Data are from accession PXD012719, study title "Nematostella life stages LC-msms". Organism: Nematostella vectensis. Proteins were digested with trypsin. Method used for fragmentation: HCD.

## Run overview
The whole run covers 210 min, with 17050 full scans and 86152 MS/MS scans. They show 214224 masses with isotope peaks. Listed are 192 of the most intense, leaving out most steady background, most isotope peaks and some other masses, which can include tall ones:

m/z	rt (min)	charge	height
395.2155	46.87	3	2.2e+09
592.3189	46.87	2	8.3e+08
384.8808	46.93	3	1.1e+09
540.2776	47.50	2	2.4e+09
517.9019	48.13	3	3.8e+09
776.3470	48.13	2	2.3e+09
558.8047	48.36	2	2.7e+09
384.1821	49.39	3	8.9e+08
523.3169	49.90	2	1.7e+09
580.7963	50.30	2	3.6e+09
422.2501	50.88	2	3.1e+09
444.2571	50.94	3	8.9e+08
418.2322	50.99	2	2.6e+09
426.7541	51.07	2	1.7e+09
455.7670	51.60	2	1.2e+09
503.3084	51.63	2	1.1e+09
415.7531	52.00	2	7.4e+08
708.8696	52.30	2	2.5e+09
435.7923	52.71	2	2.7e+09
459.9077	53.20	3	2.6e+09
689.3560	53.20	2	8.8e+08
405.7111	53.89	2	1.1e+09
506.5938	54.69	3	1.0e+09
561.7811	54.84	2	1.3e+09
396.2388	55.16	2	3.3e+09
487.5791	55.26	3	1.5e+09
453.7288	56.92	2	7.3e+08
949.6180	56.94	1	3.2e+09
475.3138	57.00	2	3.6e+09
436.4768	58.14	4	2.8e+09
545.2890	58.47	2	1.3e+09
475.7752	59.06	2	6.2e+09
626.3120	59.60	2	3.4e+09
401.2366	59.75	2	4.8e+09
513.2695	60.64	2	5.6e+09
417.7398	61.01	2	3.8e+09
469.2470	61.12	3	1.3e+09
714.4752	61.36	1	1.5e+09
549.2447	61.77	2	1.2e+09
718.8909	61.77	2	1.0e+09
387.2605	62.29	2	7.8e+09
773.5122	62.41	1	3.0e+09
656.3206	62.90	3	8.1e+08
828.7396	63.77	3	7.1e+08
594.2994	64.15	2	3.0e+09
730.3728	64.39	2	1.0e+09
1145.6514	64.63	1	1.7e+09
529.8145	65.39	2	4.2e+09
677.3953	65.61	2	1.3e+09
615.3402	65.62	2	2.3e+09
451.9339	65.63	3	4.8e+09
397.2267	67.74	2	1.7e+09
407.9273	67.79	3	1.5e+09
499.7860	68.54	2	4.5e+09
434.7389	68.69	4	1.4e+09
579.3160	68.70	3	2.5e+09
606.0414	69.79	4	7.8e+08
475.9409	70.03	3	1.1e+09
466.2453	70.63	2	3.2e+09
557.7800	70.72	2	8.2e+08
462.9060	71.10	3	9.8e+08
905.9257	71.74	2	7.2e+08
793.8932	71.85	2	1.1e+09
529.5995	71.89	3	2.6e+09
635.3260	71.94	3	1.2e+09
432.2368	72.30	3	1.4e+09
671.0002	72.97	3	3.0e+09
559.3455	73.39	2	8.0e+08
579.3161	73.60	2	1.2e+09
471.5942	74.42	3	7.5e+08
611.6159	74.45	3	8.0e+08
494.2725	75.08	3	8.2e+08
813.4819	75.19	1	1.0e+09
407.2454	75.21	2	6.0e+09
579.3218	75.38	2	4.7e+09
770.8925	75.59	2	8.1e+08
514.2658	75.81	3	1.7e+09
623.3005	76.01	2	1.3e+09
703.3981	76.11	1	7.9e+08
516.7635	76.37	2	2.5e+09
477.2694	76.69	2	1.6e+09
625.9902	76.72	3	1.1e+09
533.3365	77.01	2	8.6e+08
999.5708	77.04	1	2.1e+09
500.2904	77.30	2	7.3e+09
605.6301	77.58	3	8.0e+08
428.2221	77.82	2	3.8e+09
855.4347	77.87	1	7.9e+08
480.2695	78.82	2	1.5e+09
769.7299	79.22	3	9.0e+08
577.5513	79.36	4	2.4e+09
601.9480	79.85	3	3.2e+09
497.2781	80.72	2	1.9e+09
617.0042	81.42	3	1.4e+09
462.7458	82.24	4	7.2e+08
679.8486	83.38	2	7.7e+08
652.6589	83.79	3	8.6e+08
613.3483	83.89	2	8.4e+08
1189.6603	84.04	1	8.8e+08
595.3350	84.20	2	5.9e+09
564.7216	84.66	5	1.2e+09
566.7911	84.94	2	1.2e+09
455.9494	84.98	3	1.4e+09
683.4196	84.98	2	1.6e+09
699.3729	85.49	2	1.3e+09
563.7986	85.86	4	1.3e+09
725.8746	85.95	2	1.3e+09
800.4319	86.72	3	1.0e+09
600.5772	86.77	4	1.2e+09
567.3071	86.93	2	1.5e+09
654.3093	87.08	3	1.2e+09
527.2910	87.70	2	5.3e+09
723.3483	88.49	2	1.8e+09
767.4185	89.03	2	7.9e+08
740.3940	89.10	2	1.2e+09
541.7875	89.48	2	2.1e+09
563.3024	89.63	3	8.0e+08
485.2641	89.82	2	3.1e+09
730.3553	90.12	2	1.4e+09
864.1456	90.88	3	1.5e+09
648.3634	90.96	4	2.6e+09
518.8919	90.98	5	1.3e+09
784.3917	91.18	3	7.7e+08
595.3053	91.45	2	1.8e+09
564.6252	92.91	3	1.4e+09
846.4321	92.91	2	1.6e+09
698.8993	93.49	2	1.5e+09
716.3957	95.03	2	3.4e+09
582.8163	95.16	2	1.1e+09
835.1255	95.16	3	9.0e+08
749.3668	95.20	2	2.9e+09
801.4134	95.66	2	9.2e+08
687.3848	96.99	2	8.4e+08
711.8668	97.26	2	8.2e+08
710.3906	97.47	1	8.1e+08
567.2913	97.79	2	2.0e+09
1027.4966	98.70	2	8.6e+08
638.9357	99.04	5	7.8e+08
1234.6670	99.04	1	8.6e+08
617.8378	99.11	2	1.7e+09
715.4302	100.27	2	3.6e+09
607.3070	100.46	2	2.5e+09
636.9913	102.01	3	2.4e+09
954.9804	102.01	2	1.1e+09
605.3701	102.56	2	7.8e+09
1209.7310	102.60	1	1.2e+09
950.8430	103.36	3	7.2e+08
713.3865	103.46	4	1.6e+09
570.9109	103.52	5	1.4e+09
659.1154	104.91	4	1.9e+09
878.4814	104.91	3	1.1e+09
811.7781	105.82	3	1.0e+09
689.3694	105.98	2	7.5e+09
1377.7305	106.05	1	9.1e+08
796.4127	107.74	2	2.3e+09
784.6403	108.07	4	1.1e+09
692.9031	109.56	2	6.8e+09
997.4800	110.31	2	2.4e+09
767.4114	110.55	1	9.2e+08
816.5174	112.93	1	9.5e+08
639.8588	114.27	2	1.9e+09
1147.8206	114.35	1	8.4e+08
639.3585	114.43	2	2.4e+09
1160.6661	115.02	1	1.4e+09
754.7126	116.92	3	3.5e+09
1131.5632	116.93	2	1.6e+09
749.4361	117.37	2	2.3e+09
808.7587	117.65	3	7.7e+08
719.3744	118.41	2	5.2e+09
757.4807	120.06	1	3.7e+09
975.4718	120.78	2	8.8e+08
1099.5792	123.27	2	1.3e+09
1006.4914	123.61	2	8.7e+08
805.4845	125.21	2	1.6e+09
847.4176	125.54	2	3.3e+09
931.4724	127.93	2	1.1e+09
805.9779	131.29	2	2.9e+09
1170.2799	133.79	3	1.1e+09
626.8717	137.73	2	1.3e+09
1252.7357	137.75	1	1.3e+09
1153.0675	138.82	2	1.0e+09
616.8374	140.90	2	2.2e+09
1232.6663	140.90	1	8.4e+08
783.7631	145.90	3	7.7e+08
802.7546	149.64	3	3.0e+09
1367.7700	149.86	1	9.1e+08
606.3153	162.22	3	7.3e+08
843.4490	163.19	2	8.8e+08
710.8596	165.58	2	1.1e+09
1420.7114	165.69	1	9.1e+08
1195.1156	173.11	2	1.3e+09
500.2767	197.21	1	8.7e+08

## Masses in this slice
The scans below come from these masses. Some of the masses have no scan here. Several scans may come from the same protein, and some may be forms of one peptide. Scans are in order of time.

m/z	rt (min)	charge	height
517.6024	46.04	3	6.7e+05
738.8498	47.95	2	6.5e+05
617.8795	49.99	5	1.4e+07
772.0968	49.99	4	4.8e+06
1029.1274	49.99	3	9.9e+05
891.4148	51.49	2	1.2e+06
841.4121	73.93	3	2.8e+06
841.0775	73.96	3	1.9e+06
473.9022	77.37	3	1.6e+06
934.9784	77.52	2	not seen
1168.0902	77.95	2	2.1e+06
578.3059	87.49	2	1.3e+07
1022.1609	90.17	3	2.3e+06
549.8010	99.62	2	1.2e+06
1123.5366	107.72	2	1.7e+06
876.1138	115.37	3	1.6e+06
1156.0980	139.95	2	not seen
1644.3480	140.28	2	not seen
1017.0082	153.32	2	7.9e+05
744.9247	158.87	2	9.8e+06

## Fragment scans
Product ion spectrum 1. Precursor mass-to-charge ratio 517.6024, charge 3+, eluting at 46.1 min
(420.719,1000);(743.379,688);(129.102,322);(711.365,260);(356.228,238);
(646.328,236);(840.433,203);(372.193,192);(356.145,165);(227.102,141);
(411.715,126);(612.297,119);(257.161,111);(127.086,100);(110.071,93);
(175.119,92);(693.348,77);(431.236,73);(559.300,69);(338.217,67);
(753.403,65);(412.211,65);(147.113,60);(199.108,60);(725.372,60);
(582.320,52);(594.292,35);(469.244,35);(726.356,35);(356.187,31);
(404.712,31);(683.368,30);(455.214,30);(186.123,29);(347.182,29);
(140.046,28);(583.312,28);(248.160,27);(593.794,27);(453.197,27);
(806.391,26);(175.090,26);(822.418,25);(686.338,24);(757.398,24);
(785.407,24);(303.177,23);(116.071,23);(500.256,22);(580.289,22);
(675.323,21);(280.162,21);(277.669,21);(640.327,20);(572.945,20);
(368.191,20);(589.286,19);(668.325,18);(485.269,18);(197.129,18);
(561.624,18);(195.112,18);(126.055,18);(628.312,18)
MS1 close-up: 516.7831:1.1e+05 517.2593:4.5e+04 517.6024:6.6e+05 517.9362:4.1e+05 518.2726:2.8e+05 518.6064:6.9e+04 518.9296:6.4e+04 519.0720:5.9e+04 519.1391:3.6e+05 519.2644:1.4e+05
Top hit: AGKVPEEPPSQQQR (99%)
Fragment matches:
(420.719,1000) "y7²⁺";(743.379,688) "y6";(129.102,322) "n/a";(711.365,260) "b7";(356.228,238) "b4";
(646.328,236) "y5";(840.433,203) "y7";(372.193,192) "y6²⁺";(356.145,165) "PEE internal";(227.102,141) "PE internal";
(411.715,126) "y7-H2O²⁺";(612.297,119) "n/a";(257.161,111) "b3";(127.086,100) "n/a";(110.071,93) "n/a";
(175.119,92) "y1";(693.348,77) "n/a";(431.236,73) "y3";(559.300,69) "y4";(338.217,67) "b4-H2O";
(753.403,65) "n/a";(412.211,65) "n/a";(147.113,60) "n/a";(199.108,60) "PE-CO internal";(725.372,60) "y6-H2O";
(582.320,52) "b6";(594.292,35) "n/a";(469.244,35) "n/a";(726.356,35) "y6-NH3";(356.187,31) "b7²⁺";
(404.712,31) "b8²⁺";(683.368,30) "a7";(455.214,30) "VPEE internal";(186.123,29) "GK internal";(347.182,29) "b7-H2O²⁺";
(140.046,28) "n/a";(583.312,28) "n/a";(248.160,27) "n/a";(593.794,27) "n/a";(453.197,27) "PEEP internal";
(806.391,26) "n/a";(175.090,26) "n/a";(822.418,25) "y7-H2O";(686.338,24) "n/a";(757.398,24) "n/a";
(785.407,24) "n/a";(303.177,23) "y2";(116.071,23) "n/a";(500.256,22) "n/a";(580.289,22) "n/a";
(675.323,21) "n/a";(280.162,21) "n/a";(277.669,21) "n/a";(640.327,20) "n/a";(572.945,20) "n/a";
(368.191,20) "n/a";(589.286,19) "y10-H2O²⁺";(668.325,18) "n/a";(485.269,18) "n/a";(197.129,18) "VP internal";
(561.624,18) "n/a";(195.112,18) "PP internal";(126.055,18) "n/a";(628.312,18) "y5-H2O"

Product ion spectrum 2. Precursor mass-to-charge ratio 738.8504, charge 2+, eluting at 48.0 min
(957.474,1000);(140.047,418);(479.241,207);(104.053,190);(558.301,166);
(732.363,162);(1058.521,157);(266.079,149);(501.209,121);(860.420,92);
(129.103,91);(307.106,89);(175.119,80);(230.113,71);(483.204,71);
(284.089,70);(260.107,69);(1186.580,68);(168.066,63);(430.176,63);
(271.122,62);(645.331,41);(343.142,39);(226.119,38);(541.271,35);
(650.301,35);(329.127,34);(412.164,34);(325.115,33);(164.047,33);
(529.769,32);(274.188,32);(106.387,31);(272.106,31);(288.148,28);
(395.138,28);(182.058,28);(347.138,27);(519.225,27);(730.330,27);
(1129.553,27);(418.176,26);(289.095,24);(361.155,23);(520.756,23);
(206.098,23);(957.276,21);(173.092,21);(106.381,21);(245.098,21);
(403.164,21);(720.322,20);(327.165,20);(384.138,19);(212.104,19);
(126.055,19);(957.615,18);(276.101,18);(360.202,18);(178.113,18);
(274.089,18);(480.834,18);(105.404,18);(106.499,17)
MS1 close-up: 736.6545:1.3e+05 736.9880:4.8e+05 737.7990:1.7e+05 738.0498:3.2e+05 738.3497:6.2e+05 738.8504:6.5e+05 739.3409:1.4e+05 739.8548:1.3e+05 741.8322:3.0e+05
Top hit: ASMGATPQSSPTGQR via the M+1 peak (99%)
Fragment matches:
(957.474,1000) "y9";(140.047,418) "n/a";(479.241,207) "y9²⁺";(104.053,190) "Imm-M";(558.301,166) "y5";
(732.363,162) "y7";(1058.521,157) "y10";(266.079,149) "n/a";(501.209,121) "b6-H2O";(860.420,92) "y8";
(129.103,91) "n/a";(307.106,89) "n/a";(175.119,80) "y1";(230.113,71) "GAT internal";(483.204,71) "n/a";
(284.089,70) "n/a";(260.107,69) "MGA internal";(1186.580,68) "y12";(168.066,63) "n/a";(430.176,63) "n/a";
(271.122,62) "n/a";(645.331,41) "y6";(343.142,39) "n/a";(226.119,38) "PQ internal";(541.271,35) "y5-NH3";
(650.301,35) "n/a";(329.127,34) "b4-H2O";(412.164,34) "n/a";(325.115,33) "n/a";(164.047,33) "n/a";
(529.769,32) "y10²⁺";(274.188,32) "n/a";(106.387,31) "n/a";(272.106,31) "b3-H2O";(288.148,28) "n/a";
(395.138,28) "n/a";(182.058,28) "n/a";(347.138,27) "b4";(519.225,27) "b6";(730.330,27) "n/a";
(1129.553,27) "y11";(418.176,26) "b5";(289.095,24) "n/a";(361.155,23) "MGAT internal";(520.756,23) "y10-H2O²⁺";
(206.098,23) "n/a";(957.276,21) "n/a";(173.092,21) "AT internal";(106.381,21) "n/a";(245.098,21) "n/a";
(403.164,21) "n/a";(720.322,20) "n/a";(327.165,20) "TPQ internal";(384.138,19) "n/a";(212.104,19) "GAT-H2O internal";
(126.055,19) "n/a";(957.615,18) "n/a";(276.101,18) "SMG internal";(360.202,18) "y3";(178.113,18) "n/a";
(274.089,18) "n/a";(480.834,18) "n/a";(105.404,18) "n/a";(106.499,17) "n/a"

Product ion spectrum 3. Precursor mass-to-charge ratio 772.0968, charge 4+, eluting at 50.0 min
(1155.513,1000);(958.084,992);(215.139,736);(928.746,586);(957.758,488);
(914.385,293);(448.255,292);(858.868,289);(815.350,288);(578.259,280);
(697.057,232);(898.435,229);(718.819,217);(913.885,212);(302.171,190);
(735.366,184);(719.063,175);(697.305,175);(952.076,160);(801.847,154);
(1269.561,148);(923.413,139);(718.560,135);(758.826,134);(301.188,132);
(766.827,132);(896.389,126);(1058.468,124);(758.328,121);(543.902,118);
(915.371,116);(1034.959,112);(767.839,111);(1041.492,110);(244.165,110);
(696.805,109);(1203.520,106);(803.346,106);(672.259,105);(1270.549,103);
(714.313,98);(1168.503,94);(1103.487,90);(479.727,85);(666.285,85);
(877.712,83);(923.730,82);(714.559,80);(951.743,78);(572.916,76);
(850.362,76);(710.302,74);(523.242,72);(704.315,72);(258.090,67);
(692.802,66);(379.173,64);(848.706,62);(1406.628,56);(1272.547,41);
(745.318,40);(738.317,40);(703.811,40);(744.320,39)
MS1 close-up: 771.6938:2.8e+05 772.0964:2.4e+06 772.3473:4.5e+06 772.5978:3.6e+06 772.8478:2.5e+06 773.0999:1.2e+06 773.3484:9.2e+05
Top hit: TLSPGSHAEHGGKPYC(cam)HNPC(cam)YSAEFGPK (99%)
Fragment matches:
(1155.513,1000) "y10";(958.084,992) "y26³⁺+i";(215.139,736) "b2";(928.746,586) "y25³⁺";(957.758,488) "y26³⁺";
(914.385,293) "y15²⁺+i";(448.255,292) "y4";(858.868,289) "n/a";(815.350,288) "n/a";(578.259,280) "y10²⁺";
(697.057,232) "y25⁴⁺+i";(898.435,229) "y8";(718.819,217) "n/a";(913.885,212) "y15²⁺";(302.171,190) "b3";
(735.366,184) "y7";(719.063,175) "n/a";(697.305,175) "y25⁴⁺+2i";(952.076,160) "n/a";(801.847,154) "n/a";
(1269.561,148) "y11";(923.413,139) "n/a";(718.560,135) "y26⁴⁺";(758.826,134) "n/a";(301.188,132) "y3";
(766.827,132) "n/a";(896.389,126) "y24³⁺";(1058.468,124) "y9";(758.328,121) "n/a";(543.902,118) "n/a";
(915.371,116) "n/a";(1034.959,112) "y18²⁺";(767.839,111) "precursor-NH3⁴⁺";(1041.492,110) "n/a";(244.165,110) "y2";
(696.805,109) "y25⁴⁺";(1203.520,106) "y21²⁺";(803.346,106) "n/a";(672.259,105) "PYC(cam)HN internal";(1270.549,103) "n/a";
(714.313,98) "n/a";(1168.503,94) "n/a";(1103.487,90) "y19²⁺";(479.727,85) "n/a";(666.285,85) "n/a";
(877.712,83) "n/a";(923.730,82) "n/a";(714.559,80) "n/a";(951.743,78) "n/a";(572.916,76) "n/a";
(850.362,76) "n/a";(710.302,74) "n/a";(523.242,72) "n/a";(704.315,72) "n/a";(258.090,67) "PC(cam) internal";
(692.802,66) "n/a";(379.173,64) "PGSH internal";(848.706,62) "n/a";(1406.628,56) "y12";(1272.547,41) "n/a";
(745.318,40) "n/a";(738.317,40) "n/a";(703.811,40) "y12²⁺";(744.320,39) "n/a"

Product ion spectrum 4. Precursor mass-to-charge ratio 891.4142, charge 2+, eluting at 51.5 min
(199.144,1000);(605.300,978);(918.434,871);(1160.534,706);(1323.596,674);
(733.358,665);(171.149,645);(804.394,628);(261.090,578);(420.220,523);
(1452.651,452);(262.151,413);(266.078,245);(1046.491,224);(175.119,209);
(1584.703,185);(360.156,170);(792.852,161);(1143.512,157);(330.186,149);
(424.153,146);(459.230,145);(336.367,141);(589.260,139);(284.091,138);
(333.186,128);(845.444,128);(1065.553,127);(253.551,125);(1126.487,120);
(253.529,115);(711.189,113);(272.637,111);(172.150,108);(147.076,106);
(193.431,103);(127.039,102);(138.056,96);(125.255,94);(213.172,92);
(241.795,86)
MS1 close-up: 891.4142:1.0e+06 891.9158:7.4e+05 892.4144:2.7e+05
Top hit: VVMEYNQNAQGQSASR (99%)
Fragment matches:
(199.144,1000) "b2";(605.300,978) "y6";(918.434,871) "y9";(1160.534,706) "y11";(1323.596,674) "y12";
(733.358,665) "y7";(171.149,645) "a2";(804.394,628) "y8";(261.090,578) "ME internal";(420.220,523) "y4";
(1452.651,452) "y13";(262.151,413) "y2";(266.078,245) "n/a";(1046.491,224) "y10";(175.119,209) "y1";
(1584.703,185) "n/a";(360.156,170) "VME internal";(792.852,161) "n/a";(1143.512,157) "y11-NH3";(330.186,149) "b3";
(424.153,146) "MEY internal";(459.230,145) "b4";(336.367,141) "n/a";(589.260,139) "n/a";(284.091,138) "n/a";
(333.186,128) "y3";(845.444,128) "n/a";(1065.553,127) "n/a";(253.551,125) "n/a";(1126.487,120) "n/a";
(253.529,115) "n/a";(711.189,113) "n/a";(272.637,111) "n/a";(172.150,108) "n/a";(147.076,106) "n/a";
(193.431,103) "n/a";(127.039,102) "n/a";(138.056,96) "n/a";(125.255,94) "n/a";(213.172,92) "n/a";
(241.795,86) "n/a"

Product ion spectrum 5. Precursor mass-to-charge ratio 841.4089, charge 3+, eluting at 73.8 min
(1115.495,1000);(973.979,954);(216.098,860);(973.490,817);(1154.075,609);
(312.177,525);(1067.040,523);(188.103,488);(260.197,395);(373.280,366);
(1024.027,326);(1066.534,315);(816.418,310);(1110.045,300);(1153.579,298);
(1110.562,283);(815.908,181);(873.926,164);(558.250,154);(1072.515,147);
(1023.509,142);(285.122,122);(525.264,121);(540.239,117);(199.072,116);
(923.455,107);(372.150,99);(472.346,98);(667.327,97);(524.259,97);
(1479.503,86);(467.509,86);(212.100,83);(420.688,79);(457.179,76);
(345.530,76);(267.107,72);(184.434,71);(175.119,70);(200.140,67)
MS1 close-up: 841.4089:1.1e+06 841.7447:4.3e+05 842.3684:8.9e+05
Top hit: NTSSSVTVDDENQREC(cam)N(deam)IVLLK (40%); else NTSSSVTVDDEN(deam)QREC(cam)NIVLLK (30%); else NTSSSVTVDDENQ(deam)REC(cam)NIVLLK (20%)
The doubt is over which residue is modified.
Fragment matches (top candidate):
(1115.495,1000) "n/a";(973.979,954) "y16²⁺";(216.098,860) "b2";(973.490,817) "n/a";(1154.075,609) "y20²⁺";
(312.177,525) "n/a";(1067.040,523) "y18²⁺";(188.103,488) "a2";(260.197,395) "y2";(373.280,366) "y3";
(1024.027,326) "n/a";(1066.534,315) "n/a";(816.418,310) "y13²⁺";(1110.045,300) "n/a";(1153.579,298) "n/a";
(1110.562,283) "y19²⁺";(815.908,181) "n/a";(873.926,164) "y14²⁺";(558.250,154) "b6-H2O";(1072.515,147) "n/a";
(1023.509,142) "y17²⁺";(285.122,122) "b3-H2O";(525.264,121) "n/a";(540.239,117) "n/a";(199.072,116) "b2-NH3";
(923.455,107) "y15²⁺";(372.150,99) "b4-H2O";(472.346,98) "y4";(667.327,97) "n/a";(524.259,97) "n/a";
(1479.503,86) "n/a";(467.509,86) "n/a";(212.100,83) "n/a";(420.688,79) "n/a";(457.179,76) "n/a";
(345.530,76) "n/a";(267.107,72) "n/a";(184.434,71) "n/a";(175.119,70) "n/a";(200.140,67) "n/a"

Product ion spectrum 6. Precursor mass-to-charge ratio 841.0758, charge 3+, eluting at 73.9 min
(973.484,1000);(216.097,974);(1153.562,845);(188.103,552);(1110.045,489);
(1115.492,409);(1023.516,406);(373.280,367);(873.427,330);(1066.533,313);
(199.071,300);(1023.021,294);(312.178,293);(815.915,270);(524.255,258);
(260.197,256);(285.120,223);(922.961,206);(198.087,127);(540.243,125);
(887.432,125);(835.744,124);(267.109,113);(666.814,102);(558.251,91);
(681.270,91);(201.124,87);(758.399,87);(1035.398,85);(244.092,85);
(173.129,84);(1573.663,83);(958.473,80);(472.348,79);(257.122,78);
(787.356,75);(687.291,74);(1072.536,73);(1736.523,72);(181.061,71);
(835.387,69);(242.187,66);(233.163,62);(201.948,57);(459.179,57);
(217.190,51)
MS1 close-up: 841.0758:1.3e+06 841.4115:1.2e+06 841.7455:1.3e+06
Top hit: NTSSSVTVDDENQREC(cam)NIVLLK (99%)
Fragment matches:
(973.484,1000) "y16²⁺";(216.097,974) "b2";(1153.562,845) "y20²⁺";(188.103,552) "a2";(1110.045,489) "y19²⁺";
(1115.492,409) "n/a";(1023.516,406) "y17²⁺+i";(373.280,367) "y3";(873.427,330) "y14²⁺";(1066.533,313) "y18²⁺";
(199.071,300) "b2-NH3";(1023.021,294) "y17²⁺";(312.178,293) "n/a";(815.915,270) "y13²⁺";(524.255,258) "n/a";
(260.197,256) "y2";(285.120,223) "b3-H2O";(922.961,206) "y15²⁺";(198.087,127) "b2-H2O";(540.243,125) "n/a";
(887.432,125) "n/a";(835.744,124) "n/a";(267.109,113) "n/a";(666.814,102) "n/a";(558.251,91) "b6-H2O";
(681.270,91) "n/a";(201.124,87) "VT internal";(758.399,87) "y12²⁺";(1035.398,85) "n/a";(244.092,85) "EN internal";
(173.129,84) "VT-CO internal";(1573.663,83) "n/a";(958.473,80) "n/a";(472.348,79) "y4";(257.122,78) "n/a";
(787.356,75) "n/a";(687.291,74) "n/a";(1072.536,73) "n/a";(1736.523,72) "n/a";(181.061,71) "n/a";
(835.387,69) "n/a";(242.187,66) "y2-H2O";(233.163,62) "n/a";(201.948,57) "n/a";(459.179,57) "b5-H2O";
(217.190,51) "n/a"

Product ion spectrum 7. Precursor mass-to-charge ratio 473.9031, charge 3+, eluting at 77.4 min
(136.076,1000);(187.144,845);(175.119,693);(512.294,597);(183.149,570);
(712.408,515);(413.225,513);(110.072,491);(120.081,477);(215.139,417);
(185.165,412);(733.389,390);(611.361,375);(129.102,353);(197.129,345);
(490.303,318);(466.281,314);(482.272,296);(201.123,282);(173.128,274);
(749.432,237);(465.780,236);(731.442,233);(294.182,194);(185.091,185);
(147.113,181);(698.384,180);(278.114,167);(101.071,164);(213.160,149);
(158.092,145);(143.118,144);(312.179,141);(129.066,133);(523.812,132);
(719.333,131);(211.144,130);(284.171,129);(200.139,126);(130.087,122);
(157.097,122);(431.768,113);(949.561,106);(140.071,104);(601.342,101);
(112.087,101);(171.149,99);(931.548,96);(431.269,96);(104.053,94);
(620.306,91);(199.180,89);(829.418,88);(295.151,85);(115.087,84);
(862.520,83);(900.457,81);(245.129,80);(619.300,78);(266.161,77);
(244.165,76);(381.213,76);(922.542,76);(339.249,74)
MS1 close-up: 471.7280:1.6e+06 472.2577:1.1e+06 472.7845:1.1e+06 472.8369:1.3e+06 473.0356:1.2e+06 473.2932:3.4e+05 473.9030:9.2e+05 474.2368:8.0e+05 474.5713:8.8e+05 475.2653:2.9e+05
Top hit: EIYNAMSDVLHK (99%)
Fragment matches:
(136.076,1000) "Imm-Y";(187.144,845) "n/a";(175.119,693) "n/a";(512.294,597) "n/a";(183.149,570) "n/a";
(712.408,515) "n/a";(413.225,513) "n/a";(110.072,491) "Imm-H";(120.081,477) "n/a";(215.139,417) "a2";
(185.165,412) "n/a";(733.389,390) "n/a";(611.361,375) "n/a";(129.102,353) "y1-H2O";(197.129,345) "n/a";
(490.303,318) "n/a";(466.281,314) "n/a";(482.272,296) "n/a";(201.123,282) "n/a";(173.128,274) "n/a";
(749.432,237) "n/a";(465.780,236) "n/a";(731.442,233) "n/a";(294.182,194) "n/a";(185.091,185) "n/a";
(147.113,181) "y1";(698.384,180) "y6";(278.114,167) "n/a";(101.071,164) "n/a";(213.160,149) "n/a";
(158.092,145) "n/a";(143.118,144) "n/a";(312.179,141) "n/a";(129.066,133) "n/a";(523.812,132) "n/a";
(719.333,131) "n/a";(211.144,130) "n/a";(284.171,129) "y2";(200.139,126) "n/a";(130.087,122) "y1-NH3";
(157.097,122) "n/a";(431.768,113) "n/a";(949.561,106) "n/a";(140.071,104) "n/a";(601.342,101) "n/a";
(112.087,101) "n/a";(171.149,99) "n/a";(931.548,96) "n/a";(431.269,96) "n/a";(104.053,94) "Imm-M";
(620.306,91) "n/a";(199.180,89) "n/a";(829.418,88) "y7";(295.151,85) "n/a";(115.087,84) "n/a";
(862.520,83) "n/a";(900.457,81) "y8";(245.129,80) "n/a";(619.300,78) "n/a";(266.161,77) "y2-H2O";
(244.165,76) "n/a";(381.213,76) "n/a";(922.542,76) "n/a";(339.249,74) "n/a"
Likely also present: QTLRPIGISPITVVTHR, charge 4, m/z 472.78; its peaks: 175.119 = y1, 312.179 = y2, 413.225 = y3, 512.294 = y4, 611.361 = y5, 712.408 = y6, 922.542 = y8

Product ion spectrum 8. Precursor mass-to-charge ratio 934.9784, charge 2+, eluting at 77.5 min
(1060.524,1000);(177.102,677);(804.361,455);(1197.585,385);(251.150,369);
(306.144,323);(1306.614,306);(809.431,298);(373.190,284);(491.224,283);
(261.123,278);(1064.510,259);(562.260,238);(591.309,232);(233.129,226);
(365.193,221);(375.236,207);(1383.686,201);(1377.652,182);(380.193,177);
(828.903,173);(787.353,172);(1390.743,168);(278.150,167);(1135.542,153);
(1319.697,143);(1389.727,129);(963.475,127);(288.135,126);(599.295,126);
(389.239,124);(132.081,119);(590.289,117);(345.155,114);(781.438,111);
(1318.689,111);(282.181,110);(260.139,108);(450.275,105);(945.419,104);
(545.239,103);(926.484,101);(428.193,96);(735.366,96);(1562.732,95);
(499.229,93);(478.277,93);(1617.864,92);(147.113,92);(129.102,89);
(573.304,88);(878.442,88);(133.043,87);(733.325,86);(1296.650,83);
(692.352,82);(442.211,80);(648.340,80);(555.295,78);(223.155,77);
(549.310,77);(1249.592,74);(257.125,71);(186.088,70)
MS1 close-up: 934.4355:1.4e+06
Top hit: IVC(cam)ISVHPGTVDTDLSR (99%)
Fragment matches:
(1060.524,1000) "y10";(177.102,677) "n/a";(804.361,455) "n/a";(1197.585,385) "y11";(251.150,369) "n/a";
(306.144,323) "n/a";(1306.614,306) "n/a";(809.431,298) "b7";(373.190,284) "b3";(491.224,283) "n/a";
(261.123,278) "n/a";(1064.510,259) "n/a";(562.260,238) "n/a";(591.309,232) "y5";(233.129,226) "n/a";
(365.193,221) "n/a";(375.236,207) "y3";(1383.686,201) "y13";(1377.652,182) "n/a";(380.193,177) "n/a";
(828.903,173) "y15²⁺";(787.353,172) "n/a";(1390.743,168) "n/a";(278.150,167) "n/a";(1135.542,153) "n/a";
(1319.697,143) "n/a";(1389.727,129) "n/a";(963.475,127) "y9";(288.135,126) "n/a";(599.295,126) "y11²⁺";
(389.239,124) "n/a";(132.081,119) "n/a";(590.289,117) "y11-H2O²⁺";(345.155,114) "n/a";(781.438,111) "a7";
(1318.689,111) "n/a";(282.181,110) "n/a";(260.139,108) "n/a";(450.275,105) "n/a";(945.419,104) "n/a";
(545.239,103) "n/a";(926.484,101) "n/a";(428.193,96) "n/a";(735.366,96) "n/a";(1562.732,95) "n/a";
(499.229,93) "n/a";(478.277,93) "n/a";(1617.864,92) "n/a";(147.113,92) "n/a";(129.102,89) "n/a";
(573.304,88) "b5";(878.442,88) "y16²⁺";(133.043,87) "Imm-C(cam)";(733.325,86) "n/a";(1296.650,83) "y12";
(692.352,82) "y13²⁺";(442.211,80) "n/a";(648.340,80) "n/a";(555.295,78) "b5-H2O";(223.155,77) "n/a";
(549.310,77) "n/a";(1249.592,74) "n/a";(257.125,71) "n/a";(186.088,70) "n/a"

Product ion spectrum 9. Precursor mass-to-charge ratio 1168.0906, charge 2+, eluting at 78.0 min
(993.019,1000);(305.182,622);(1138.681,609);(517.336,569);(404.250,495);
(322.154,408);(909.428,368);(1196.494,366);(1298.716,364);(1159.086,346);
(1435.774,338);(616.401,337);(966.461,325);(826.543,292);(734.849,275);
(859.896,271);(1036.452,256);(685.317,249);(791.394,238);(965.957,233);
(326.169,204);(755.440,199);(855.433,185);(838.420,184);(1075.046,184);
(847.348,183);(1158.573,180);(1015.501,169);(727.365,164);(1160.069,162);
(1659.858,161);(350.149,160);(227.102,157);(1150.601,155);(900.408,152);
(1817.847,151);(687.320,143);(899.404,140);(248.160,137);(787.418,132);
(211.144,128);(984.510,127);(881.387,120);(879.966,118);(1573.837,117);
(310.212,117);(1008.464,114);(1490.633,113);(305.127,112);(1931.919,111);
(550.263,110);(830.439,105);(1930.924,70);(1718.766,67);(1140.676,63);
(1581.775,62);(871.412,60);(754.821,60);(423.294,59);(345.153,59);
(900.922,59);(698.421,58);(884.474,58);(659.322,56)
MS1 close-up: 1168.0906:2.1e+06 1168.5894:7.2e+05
Top hit: WYPEVSHHC(cam)PNTPIVLVGTK via the M+1 peak (99%)
Fragment matches:
(993.019,1000) "y18²⁺";(305.182,622) "y3";(1138.681,609) "y11";(517.336,569) "y5";(404.250,495) "y4";
(322.154,408) "a2";(909.428,368) "b15²⁺";(1196.494,366) "b9";(1298.716,364) "y12";(1159.086,346) "precursor-NH3²⁺";
(1435.774,338) "y13";(616.401,337) "y6";(966.461,325) "b16²⁺+i";(826.543,292) "y8";(734.849,275) "n/a";
(859.896,271) "b14²⁺";(1036.452,256) "b8";(685.317,249) "n/a";(791.394,238) "n/a";(965.957,233) "b16²⁺";
(326.169,204) "PEV internal";(755.440,199) "n/a";(855.433,185) "n/a";(838.420,184) "n/a";(1075.046,184) "n/a";
(847.348,183) "n/a";(1158.573,180) "precursor-H2O²⁺";(1015.501,169) "b17²⁺";(727.365,164) "n/a";(1160.069,162) "n/a";
(1659.858,161) "y15";(350.149,160) "b2";(227.102,157) "PE internal";(1150.601,155) "n/a";(900.408,152) "b15-H2O²⁺";
(1817.847,151) "b15";(687.320,143) "PEVSHH internal";(899.404,140) "b7";(248.160,137) "y2";(787.418,132) "n/a";
(211.144,128) "PI internal";(984.510,127) "y18-NH3²⁺";(881.387,120) "b7-H2O";(879.966,118) "y16²⁺";(1573.837,117) "n/a";
(310.212,117) "PIV internal";(1008.464,114) "a8";(1490.633,113) "b12-H2O";(305.127,112) "n/a";(1931.919,111) "b16+i";
(550.263,110) "PEVSH internal";(830.439,105) "y15²⁺";(1930.924,70) "b16";(1718.766,67) "b14";(1140.676,63) "n/a";
(1581.775,62) "n/a";(871.412,60) "a7";(754.821,60) "b12²⁺";(423.294,59) "PIVL internal";(345.153,59) "n/a";
(900.922,59) "b15-NH3²⁺";(698.421,58) "n/a";(884.474,58) "n/a";(659.322,56) "n/a"

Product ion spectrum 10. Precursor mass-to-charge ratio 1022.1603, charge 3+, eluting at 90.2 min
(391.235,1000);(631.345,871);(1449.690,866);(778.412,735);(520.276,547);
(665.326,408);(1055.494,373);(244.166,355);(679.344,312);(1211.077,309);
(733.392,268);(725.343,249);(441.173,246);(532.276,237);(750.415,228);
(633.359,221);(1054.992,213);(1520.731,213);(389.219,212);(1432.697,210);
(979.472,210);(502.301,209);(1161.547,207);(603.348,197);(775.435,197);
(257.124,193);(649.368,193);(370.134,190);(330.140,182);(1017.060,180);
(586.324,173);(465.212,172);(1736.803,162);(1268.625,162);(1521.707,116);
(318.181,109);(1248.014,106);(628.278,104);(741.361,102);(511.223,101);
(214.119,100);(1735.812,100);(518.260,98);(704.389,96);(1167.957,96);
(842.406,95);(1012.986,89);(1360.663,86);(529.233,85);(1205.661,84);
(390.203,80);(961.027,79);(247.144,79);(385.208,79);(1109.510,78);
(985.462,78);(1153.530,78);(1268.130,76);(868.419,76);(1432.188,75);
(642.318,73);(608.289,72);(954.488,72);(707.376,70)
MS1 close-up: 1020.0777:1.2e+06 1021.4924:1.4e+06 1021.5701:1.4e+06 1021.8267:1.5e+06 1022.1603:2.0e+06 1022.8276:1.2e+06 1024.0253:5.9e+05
Top hit: AQGSGGAIVNVSSQASQAPLMEHTLYC(cam)ASK via the M+2 peak (90%)
Fragment matches:
(391.235,1000) "n/a";(631.345,871) "n/a";(1449.690,866) "y12";(778.412,735) "n/a";(520.276,547) "n/a";
(665.326,408) "n/a";(1055.494,373) "y19²⁺+i";(244.166,355) "n/a";(679.344,312) "n/a";(1211.077,309) "y22²⁺";
(733.392,268) "n/a";(725.343,249) "y12²⁺";(441.173,246) "b6-NH3";(532.276,237) "n/a";(750.415,228) "n/a";
(633.359,221) "n/a";(1054.992,213) "y19²⁺";(1520.731,213) "y13";(389.219,212) "n/a";(1432.697,210) "y28²⁺+i";
(979.472,210) "y8";(502.301,209) "n/a";(1161.547,207) "b24²⁺";(603.348,197) "n/a";(775.435,197) "n/a";
(257.124,193) "b3";(649.368,193) "n/a";(370.134,190) "n/a";(330.140,182) "QGSG internal";(1017.060,180) "n/a";
(586.324,173) "n/a";(465.212,172) "y4";(1736.803,162) "y15+i";(1268.625,162) "n/a";(1521.707,116) "n/a";
(318.181,109) "n/a";(1248.014,106) "n/a";(628.278,104) "y5";(741.361,102) "y6";(511.223,101) "b7-H2O";
(214.119,100) "n/a";(1735.812,100) "y15";(518.260,98) "n/a";(704.389,96) "n/a";(1167.957,96) "n/a";
(842.406,95) "y7";(1012.986,89) "n/a";(1360.663,86) "n/a";(529.233,85) "b7";(1205.661,84) "n/a";
(390.203,80) "n/a";(961.027,79) "n/a";(247.144,79) "n/a";(385.208,79) "n/a";(1109.510,78) "n/a";
(985.462,78) "n/a";(1153.530,78) "n/a";(1268.130,76) "n/a";(868.419,76) "y15²⁺";(1432.188,75) "y28²⁺";
(642.318,73) "b8";(608.289,72) "PLMEH internal";(954.488,72) "b11";(707.376,70) "n/a"

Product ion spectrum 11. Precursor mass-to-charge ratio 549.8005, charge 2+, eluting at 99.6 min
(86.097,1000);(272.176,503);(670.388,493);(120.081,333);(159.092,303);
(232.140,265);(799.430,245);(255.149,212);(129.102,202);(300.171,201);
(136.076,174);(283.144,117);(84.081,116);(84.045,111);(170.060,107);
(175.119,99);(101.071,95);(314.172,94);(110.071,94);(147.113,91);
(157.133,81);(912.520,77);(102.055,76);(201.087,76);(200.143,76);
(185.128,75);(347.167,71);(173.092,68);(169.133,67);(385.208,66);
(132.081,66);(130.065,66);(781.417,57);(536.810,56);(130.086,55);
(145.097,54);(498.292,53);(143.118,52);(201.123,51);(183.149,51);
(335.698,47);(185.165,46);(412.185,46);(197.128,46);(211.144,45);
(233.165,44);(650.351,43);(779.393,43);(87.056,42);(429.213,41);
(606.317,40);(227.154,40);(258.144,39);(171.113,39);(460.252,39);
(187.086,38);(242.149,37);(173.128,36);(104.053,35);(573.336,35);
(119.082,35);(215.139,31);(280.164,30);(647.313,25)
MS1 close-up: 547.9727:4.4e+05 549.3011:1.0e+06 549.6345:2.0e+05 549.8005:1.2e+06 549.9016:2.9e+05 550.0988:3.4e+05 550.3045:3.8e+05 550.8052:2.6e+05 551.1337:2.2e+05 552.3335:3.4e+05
Top hit: WLEPLLDGR (99%)
Fragment matches:
(86.097,1000) "Imm-L/I";(272.176,503) "a2";(670.388,493) "y6";(120.081,333) "n/a";(159.092,303) "Imm-W";
(232.140,265) "y2";(799.430,245) "y7";(255.149,212) "n/a";(129.102,202) "n/a";(300.171,201) "b2";
(136.076,174) "n/a";(283.144,117) "n/a";(84.081,116) "n/a";(84.045,111) "Imm-E-H2O";(170.060,107) "n/a";
(175.119,99) "y1";(101.071,95) "n/a";(314.172,94) "n/a";(110.071,94) "n/a";(147.113,91) "n/a";
(157.133,81) "n/a";(912.520,77) "y8";(102.055,76) "Imm-E";(201.087,76) "n/a";(200.143,76) "n/a";
(185.128,75) "n/a";(347.167,71) "y3";(173.092,68) "n/a";(169.133,67) "n/a";(385.208,66) "n/a";
(132.081,66) "n/a";(130.065,66) "n/a";(781.417,57) "y7-H2O";(536.810,56) "n/a";(130.086,55) "n/a";
(145.097,54) "n/a";(498.292,53) "n/a";(143.118,52) "n/a";(201.123,51) "n/a";(183.149,51) "PL-CO internal";
(335.698,47) "y6²⁺";(185.165,46) "n/a";(412.185,46) "n/a";(197.128,46) "n/a";(211.144,45) "PL internal";
(233.165,44) "n/a";(650.351,43) "n/a";(779.393,43) "n/a";(87.056,42) "n/a";(429.213,41) "b3";
(606.317,40) "n/a";(227.154,40) "n/a";(258.144,39) "n/a";(171.113,39) "n/a";(460.252,39) "y4";
(187.086,38) "n/a";(242.149,37) "n/a";(173.128,36) "n/a";(104.053,35) "n/a";(573.336,35) "y5";
(119.082,35) "n/a";(215.139,31) "n/a";(280.164,30) "n/a";(647.313,25) "n/a"

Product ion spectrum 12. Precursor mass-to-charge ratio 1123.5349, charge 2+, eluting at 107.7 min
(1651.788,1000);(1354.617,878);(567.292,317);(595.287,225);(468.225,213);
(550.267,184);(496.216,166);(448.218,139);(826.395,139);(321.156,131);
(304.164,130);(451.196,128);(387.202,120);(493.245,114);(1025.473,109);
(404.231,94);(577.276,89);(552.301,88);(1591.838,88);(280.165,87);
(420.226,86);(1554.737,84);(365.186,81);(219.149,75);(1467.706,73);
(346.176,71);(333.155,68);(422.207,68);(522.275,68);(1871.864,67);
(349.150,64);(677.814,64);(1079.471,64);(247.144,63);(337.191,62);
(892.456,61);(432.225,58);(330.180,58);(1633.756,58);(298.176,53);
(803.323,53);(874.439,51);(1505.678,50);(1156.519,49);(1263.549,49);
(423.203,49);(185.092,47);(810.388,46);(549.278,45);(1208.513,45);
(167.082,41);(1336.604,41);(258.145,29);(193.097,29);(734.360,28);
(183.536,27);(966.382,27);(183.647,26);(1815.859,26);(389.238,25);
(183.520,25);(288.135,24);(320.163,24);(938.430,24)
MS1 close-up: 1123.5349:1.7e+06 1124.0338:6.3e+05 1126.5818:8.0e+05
Top hit: VFGAGYPSLPTMSQEEYLEK (99%)
Fragment matches:
(1651.788,1000) "y14";(1354.617,878) "y11";(567.292,317) "a6";(595.287,225) "b6";(468.225,213) "n/a";
(550.267,184) "n/a";(496.216,166) "n/a";(448.218,139) "n/a";(826.395,139) "y14²⁺";(321.156,131) "n/a";
(304.164,130) "b3";(451.196,128) "n/a";(387.202,120) "n/a";(493.245,114) "n/a";(1025.473,109) "y8";
(404.231,94) "a5";(577.276,89) "b6-H2O";(552.301,88) "y4";(1591.838,88) "n/a";(280.165,87) "PSL-H2O internal";
(420.226,86) "n/a";(1554.737,84) "y13";(365.186,81) "n/a";(219.149,75) "a2";(1467.706,73) "y12";
(346.176,71) "n/a";(333.155,68) "FGAG internal";(422.207,68) "n/a";(522.275,68) "n/a";(1871.864,67) "y16";
(349.150,64) "GAGY internal";(677.814,64) "y11²⁺";(1079.471,64) "n/a";(247.144,63) "b2";(337.191,62) "n/a";
(892.456,61) "b9";(432.225,58) "b5";(330.180,58) "n/a";(1633.756,58) "n/a";(298.176,53) "PSL internal";
(803.323,53) "n/a";(874.439,51) "b9-H2O";(1505.678,50) "n/a";(1156.519,49) "y9";(1263.549,49) "n/a";
(423.203,49) "n/a";(185.092,47) "PS internal";(810.388,46) "y6";(549.278,45) "n/a";(1208.513,45) "n/a";
(167.082,41) "PS-H2O internal";(1336.604,41) "y11-H2O";(258.145,29) "y2-H2O";(193.097,29) "n/a";(734.360,28) "y12²⁺";
(183.536,27) "n/a";(966.382,27) "n/a";(183.647,26) "n/a";(1815.859,26) "n/a";(389.238,25) "y3";
(183.520,25) "n/a";(288.135,24) "n/a";(320.163,24) "n/a";(938.430,24) "n/a"

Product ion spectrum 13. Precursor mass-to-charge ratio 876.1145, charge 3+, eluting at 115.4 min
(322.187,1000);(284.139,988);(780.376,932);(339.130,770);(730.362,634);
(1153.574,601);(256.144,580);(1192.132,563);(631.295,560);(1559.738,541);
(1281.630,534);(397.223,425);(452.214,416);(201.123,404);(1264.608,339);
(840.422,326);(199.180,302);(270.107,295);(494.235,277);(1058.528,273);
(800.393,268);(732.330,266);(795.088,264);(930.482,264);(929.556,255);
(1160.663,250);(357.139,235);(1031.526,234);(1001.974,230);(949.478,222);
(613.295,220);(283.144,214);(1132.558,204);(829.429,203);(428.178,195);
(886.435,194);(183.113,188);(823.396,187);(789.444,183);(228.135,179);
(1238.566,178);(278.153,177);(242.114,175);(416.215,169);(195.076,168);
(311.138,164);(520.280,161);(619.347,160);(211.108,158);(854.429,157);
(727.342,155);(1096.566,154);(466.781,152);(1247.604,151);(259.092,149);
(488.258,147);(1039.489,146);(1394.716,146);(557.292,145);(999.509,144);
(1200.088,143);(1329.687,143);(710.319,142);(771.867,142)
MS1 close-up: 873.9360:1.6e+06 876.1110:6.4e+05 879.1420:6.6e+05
Top hit: LIPWLTDNLPTNDTTTVVHGDFR via the M+1 peak (99%)
Fragment matches:
(322.187,1000) "y2";(284.139,988) "n/a";(780.376,932) "y14²⁺";(339.130,770) "n/a";(730.362,634) "y6";
(1153.574,601) "n/a";(256.144,580) "n/a";(1192.132,563) "n/a";(631.295,560) "y5";(1559.738,541) "y14";
(1281.630,534) "n/a";(397.223,425) "IPW internal";(452.214,416) "n/a";(201.123,404) "n/a";(1264.608,339) "n/a";
(840.422,326) "n/a";(199.180,302) "a2";(270.107,295) "n/a";(494.235,277) "y4";(1058.528,273) "y19²⁺";
(800.393,268) "y21³⁺";(732.330,266) "n/a";(795.088,264) "n/a";(930.482,264) "y8";(929.556,255) "n/a";
(1160.663,250) "n/a";(357.139,235) "n/a";(1031.526,234) "y9";(1001.974,230) "y18²⁺";(949.478,222) "n/a";
(613.295,220) "PWLTD internal";(283.144,214) "n/a";(1132.558,204) "y10";(829.429,203) "y7";(428.178,195) "PTND internal";
(886.435,194) "n/a";(183.113,188) "n/a";(823.396,187) "n/a";(789.444,183) "n/a";(228.135,179) "n/a";
(1238.566,178) "n/a";(278.153,177) "n/a";(242.114,175) "n/a";(416.215,169) "n/a";(195.076,168) "n/a";
(311.138,164) "n/a";(520.280,161) "n/a";(619.347,160) "n/a";(211.108,158) "n/a";(854.429,157) "n/a";
(727.342,155) "PWLTDN internal";(1096.566,154) "n/a";(466.781,152) "n/a";(1247.604,151) "y11";(259.092,149) "n/a";
(488.258,147) "n/a";(1039.489,146) "n/a";(1394.716,146) "n/a";(557.292,145) "n/a";(999.509,144) "n/a";
(1200.088,143) "y21²⁺";(1329.687,143) "n/a";(710.319,142) "n/a";(771.867,142) "y14-NH3²⁺"

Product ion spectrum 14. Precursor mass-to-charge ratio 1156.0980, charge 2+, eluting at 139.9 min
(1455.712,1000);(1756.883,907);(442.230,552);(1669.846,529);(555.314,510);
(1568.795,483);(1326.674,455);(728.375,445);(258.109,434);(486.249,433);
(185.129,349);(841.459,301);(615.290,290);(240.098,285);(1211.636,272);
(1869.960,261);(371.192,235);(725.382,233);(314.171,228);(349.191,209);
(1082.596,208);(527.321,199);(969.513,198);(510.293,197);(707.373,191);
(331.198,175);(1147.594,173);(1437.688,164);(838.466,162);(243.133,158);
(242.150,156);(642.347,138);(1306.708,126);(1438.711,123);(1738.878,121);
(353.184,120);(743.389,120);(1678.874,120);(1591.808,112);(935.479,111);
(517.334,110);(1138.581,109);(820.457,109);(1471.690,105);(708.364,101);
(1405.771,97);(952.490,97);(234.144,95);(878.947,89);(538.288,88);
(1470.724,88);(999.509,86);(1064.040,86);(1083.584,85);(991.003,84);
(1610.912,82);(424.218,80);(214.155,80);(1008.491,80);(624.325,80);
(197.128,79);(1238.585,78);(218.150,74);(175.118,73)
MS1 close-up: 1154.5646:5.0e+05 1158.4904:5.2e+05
Top hit: ALEQLSTIEDELQILEHMAK (99%)
Fragment matches:
(1455.712,1000) "y12";(1756.883,907) "y15";(442.230,552) "b4";(1669.846,529) "y14";(555.314,510) "b5";
(1568.795,483) "y13";(1326.674,455) "y11";(728.375,445) "y6";(258.109,434) "EQ internal";(486.249,433) "y4";
(185.129,349) "b2";(841.459,301) "y7";(615.290,290) "y5";(240.098,285) "EQ-H2O internal";(1211.636,272) "y10";
(1869.960,261) "y16";(371.192,235) "LEQ internal";(725.382,233) "b7-H2O";(314.171,228) "b3";(349.191,209) "y3";
(1082.596,208) "y9";(527.321,199) "a5";(969.513,198) "y8";(510.293,197) "n/a";(707.373,191) "n/a";
(331.198,175) "n/a";(1147.594,173) "precursor-NH3²⁺";(1437.688,164) "y12-H2O";(838.466,162) "b8-H2O";(243.133,158) "LE internal";
(242.150,156) "QL internal";(642.347,138) "b6";(1306.708,126) "n/a";(1438.711,123) "n/a";(1738.878,121) "y15-H2O";
(353.184,120) "LEQ-H2O internal";(743.389,120) "b7";(1678.874,120) "b15-H2O";(1591.808,112) "n/a";(935.479,111) "y16²⁺";
(517.334,110) "n/a";(1138.581,109) "n/a";(820.457,109) "n/a";(1471.690,105) "n/a";(708.364,101) "n/a";
(1405.771,97) "n/a";(952.490,97) "y8-NH3";(234.144,95) "n/a";(878.947,89) "y15²⁺";(538.288,88) "b5-NH3";
(1470.724,88) "b13";(999.509,86) "y17²⁺";(1064.040,86) "y18²⁺";(1083.584,85) "n/a";(991.003,84) "y17-NH3²⁺";
(1610.912,82) "n/a";(424.218,80) "b4-H2O";(214.155,80) "QL-CO internal";(1008.491,80) "n/a";(624.325,80) "n/a";
(197.128,79) "n/a";(1238.585,78) "n/a";(218.150,74) "y2";(175.118,73) "n/a"

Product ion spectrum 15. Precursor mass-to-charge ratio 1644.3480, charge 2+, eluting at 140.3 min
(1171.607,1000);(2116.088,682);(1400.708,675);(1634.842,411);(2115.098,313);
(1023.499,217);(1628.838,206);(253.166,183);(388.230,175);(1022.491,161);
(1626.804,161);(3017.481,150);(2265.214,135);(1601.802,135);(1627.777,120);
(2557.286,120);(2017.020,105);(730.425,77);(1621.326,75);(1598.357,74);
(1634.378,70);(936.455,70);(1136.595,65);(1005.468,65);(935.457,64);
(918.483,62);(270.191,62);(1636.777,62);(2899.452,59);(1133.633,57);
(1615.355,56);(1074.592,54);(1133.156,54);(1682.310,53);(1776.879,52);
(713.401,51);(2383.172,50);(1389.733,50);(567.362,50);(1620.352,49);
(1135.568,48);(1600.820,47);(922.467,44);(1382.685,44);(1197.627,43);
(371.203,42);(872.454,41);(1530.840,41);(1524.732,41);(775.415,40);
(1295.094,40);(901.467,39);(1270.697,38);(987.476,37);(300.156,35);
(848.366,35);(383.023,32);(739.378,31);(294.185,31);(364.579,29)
Top hit: LRPLSYPQTDVFLIC(cam)FSLISPASYENVR via the M+2 peak (85%); else LRPLSYPQ(deam)TDVFLIC(cam)FSLISPASYENVR via the M+1 peak (5%)
The 1 Da shift has two readings: isotope or deamidation.
Fragment matches (top candidate):
(1171.607,1000) "b10";(2116.088,682) "y18+i";(1400.708,675) "b12-NH3";(1634.842,411) "precursor-NH3²⁺";(2115.098,313) "y18";
(1023.499,217) "y9+i";(1628.838,206) "n/a";(253.166,183) "b2-NH3";(388.230,175) "y3";(1022.491,161) "y9";
(1626.804,161) "n/a";(3017.481,150) "n/a";(2265.214,135) "n/a";(1601.802,135) "n/a";(1627.777,120) "n/a";
(2557.286,120) "n/a";(2017.020,105) "n/a";(730.425,77) "b6";(1621.326,75) "n/a";(1598.357,74) "n/a";
(1634.378,70) "n/a";(936.455,70) "y8+i";(1136.595,65) "n/a";(1005.468,65) "y9-NH3";(935.457,64) "y8";
(918.483,62) "n/a";(270.191,62) "b2";(1636.777,62) "n/a";(2899.452,59) "n/a";(1133.633,57) "n/a";
(1615.355,56) "n/a";(1074.592,54) "n/a";(1133.156,54) "n/a";(1682.310,53) "n/a";(1776.879,52) "n/a";
(713.401,51) "b6-NH3";(2383.172,50) "n/a";(1389.733,50) "n/a";(567.362,50) "b5";(1620.352,49) "n/a";
(1135.568,48) "y10";(1600.820,47) "n/a";(922.467,44) "n/a";(1382.685,44) "n/a";(1197.627,43) "n/a";
(371.203,42) "y3-NH3";(872.454,41) "n/a";(1530.840,41) "b13";(1524.732,41) "n/a";(775.415,40) "n/a";
(1295.094,40) "n/a";(901.467,39) "n/a";(1270.697,38) "n/a";(987.476,37) "n/a";(300.156,35) "n/a";
(848.366,35) "n/a";(383.023,32) "n/a";(739.378,31) "n/a";(294.185,31) "n/a";(364.579,29) "n/a"

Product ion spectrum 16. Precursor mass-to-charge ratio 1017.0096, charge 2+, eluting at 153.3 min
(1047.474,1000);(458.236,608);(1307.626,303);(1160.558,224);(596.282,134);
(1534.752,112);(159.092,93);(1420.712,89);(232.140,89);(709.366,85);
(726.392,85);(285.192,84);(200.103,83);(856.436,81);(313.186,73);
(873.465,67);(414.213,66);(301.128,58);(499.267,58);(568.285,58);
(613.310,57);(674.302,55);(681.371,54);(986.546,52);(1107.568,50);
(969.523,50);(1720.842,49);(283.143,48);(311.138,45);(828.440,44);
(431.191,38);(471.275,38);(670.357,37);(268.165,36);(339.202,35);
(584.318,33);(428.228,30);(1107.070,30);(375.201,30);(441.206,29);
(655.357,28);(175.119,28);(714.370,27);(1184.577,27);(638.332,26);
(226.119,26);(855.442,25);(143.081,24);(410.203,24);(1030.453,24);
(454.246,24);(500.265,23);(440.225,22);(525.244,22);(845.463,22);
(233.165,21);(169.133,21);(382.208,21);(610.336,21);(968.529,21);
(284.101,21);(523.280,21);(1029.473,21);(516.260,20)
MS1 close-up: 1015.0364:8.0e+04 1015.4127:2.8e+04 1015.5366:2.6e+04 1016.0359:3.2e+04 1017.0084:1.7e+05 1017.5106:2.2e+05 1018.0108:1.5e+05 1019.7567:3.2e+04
Top hit: AAGLWNLFIPFETDPEGR (99%)
Fragment matches:
(1047.474,1000) "y9";(458.236,608) "y4";(1307.626,303) "y11";(1160.558,224) "y10";(596.282,134) "b6-NH3";
(1534.752,112) "y13";(159.092,93) "Imm-W";(1420.712,89) "y12";(232.140,89) "y2";(709.366,85) "b7-NH3";
(726.392,85) "b7";(285.192,84) "a4";(200.103,83) "b3";(856.436,81) "b8-NH3";(313.186,73) "b4";
(873.465,67) "b8";(414.213,66) "LWN internal";(301.128,58) "WN internal";(499.267,58) "b5";(568.285,58) "n/a";
(613.310,57) "b6";(674.302,55) "n/a";(681.371,54) "n/a";(986.546,52) "b9";(1107.568,50) "n/a";
(969.523,50) "b9-NH3";(1720.842,49) "y14";(283.143,48) "n/a";(311.138,45) "n/a";(828.440,44) "n/a";
(431.191,38) "n/a";(471.275,38) "a5";(670.357,37) "n/a";(268.165,36) "n/a";(339.202,35) "n/a";
(584.318,33) "n/a";(428.228,30) "AGLW internal";(1107.070,30) "n/a";(375.201,30) "NLF internal";(441.206,29) "y4-NH3";
(655.357,28) "n/a";(175.119,28) "y1";(714.370,27) "n/a";(1184.577,27) "n/a";(638.332,26) "n/a";
(226.119,26) "n/a";(855.442,25) "n/a";(143.081,24) "b2";(410.203,24) "n/a";(1030.453,24) "y9-NH3";
(454.246,24) "n/a";(500.265,23) "n/a";(440.225,22) "y4-H2O";(525.244,22) "n/a";(845.463,22) "a8";
(233.165,21) "n/a";(169.133,21) "n/a";(382.208,21) "n/a";(610.336,21) "n/a";(968.529,21) "b9-H2O";
(284.101,21) "n/a";(523.280,21) "n/a";(1029.473,21) "y9-H2O";(516.260,20) "n/a"

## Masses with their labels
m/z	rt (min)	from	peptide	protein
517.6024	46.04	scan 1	AGKVPEEPPSQQQR	Immunoglobulin-binding protein 1 (A7RHJ2)
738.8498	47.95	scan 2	ASMGATPQSSPTGQR via the M+1 peak	Acyl-CoA dehydrogenase family member 10 (A7S305)
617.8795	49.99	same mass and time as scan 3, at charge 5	TLSPGSHAEHGGKPYC(cam)HNPC(cam)YSAEFGPK	LIM zinc-binding domain-containing protein (A7SUJ7)
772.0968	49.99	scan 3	TLSPGSHAEHGGKPYC(cam)HNPC(cam)YSAEFGPK	LIM zinc-binding domain-containing protein (A7SUJ7)
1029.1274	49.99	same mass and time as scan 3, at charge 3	TLSPGSHAEHGGKPYC(cam)HNPC(cam)YSAEFGPK	LIM zinc-binding domain-containing protein (A7SUJ7)
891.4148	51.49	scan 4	VVMEYNQNAQGQSASR	Immunoglobulin-binding protein 1 (A7RHJ2)
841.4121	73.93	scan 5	NTSSSVTVDDENQREC(cam)N(deam)IVLLK (site uncertain)	Immunoglobulin-binding protein 1 (A7RHJ2)
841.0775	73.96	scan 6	NTSSSVTVDDENQREC(cam)NIVLLK	Immunoglobulin-binding protein 1 (A7RHJ2)
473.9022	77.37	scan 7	EIYNAMSDVLHK	Acyl-CoA dehydrogenase family member 10 (A7S305)
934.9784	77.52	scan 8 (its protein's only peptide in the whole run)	IVC(cam)ISVHPGTVDTDLSR	C-factor (A7RW42) (rests on one peptide)
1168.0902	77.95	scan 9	WYPEVSHHC(cam)PNTPIVLVGTK via the M+1 peak	Ras-related C3 botulinum toxin substrate 1 (A7SCK6)
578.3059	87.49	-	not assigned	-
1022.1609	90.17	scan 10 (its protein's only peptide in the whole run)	AQGSGGAIVNVSSQASQAPLMEHTLYC(cam)ASK via the M+2 peak	L-xylulose reductase (A7SDX1) (rests on one peptide)
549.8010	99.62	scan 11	WLEPLLDGR	Acyl-CoA dehydrogenase family member 10 (A7S305)
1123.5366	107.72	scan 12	VFGAGYPSLPTMSQEEYLEK	Immunoglobulin-binding protein 1 (A7RHJ2)
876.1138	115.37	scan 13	LIPWLTDNLPTNDTTTVVHGDFR via the M+1 peak	Acyl-CoA dehydrogenase family member 10 (A7S305)
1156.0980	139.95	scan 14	ALEQLSTIEDELQILEHMAK	Immunoglobulin-binding protein 1 (A7RHJ2)
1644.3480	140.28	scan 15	LRPLSYPQTDVFLIC(cam)FSLISPASYENVR via the M+2 peak	Ras-related C3 botulinum toxin substrate 1 (A7SCK6)
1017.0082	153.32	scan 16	AAGLWNLFIPFETDPEGR	Acyl-CoA dehydrogenase family member 10 (A7S305)
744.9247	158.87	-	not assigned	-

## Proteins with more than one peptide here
- Scans 1, 4, 5, 6, 12 and 14: 5 peptides of Immunoglobulin-binding protein 1 (NEMVEDRAFT_v1g238312, A7RHJ2). These scans cover residues 172-193, 199-218, 221-234, 251-270 and 277-292 of its 336 residues.
- Scans 2, 7, 11, 13 and 16: 5 peptides of Acyl-CoA dehydrogenase family member 10 (NEMVEDRAFT_v1g102677, A7S305). These scans cover residues 356-367, 413-435, 574-588, 670-687 and 739-747 of its 1020 residues.
- Scans 9 and 15: 2 peptides of Ras-related C3 botulinum toxin substrate 1 (NEMVEDRAFT_v1g244319, A7SCK6). These scans cover residues 67-94 and 97-116 of its 194 residues.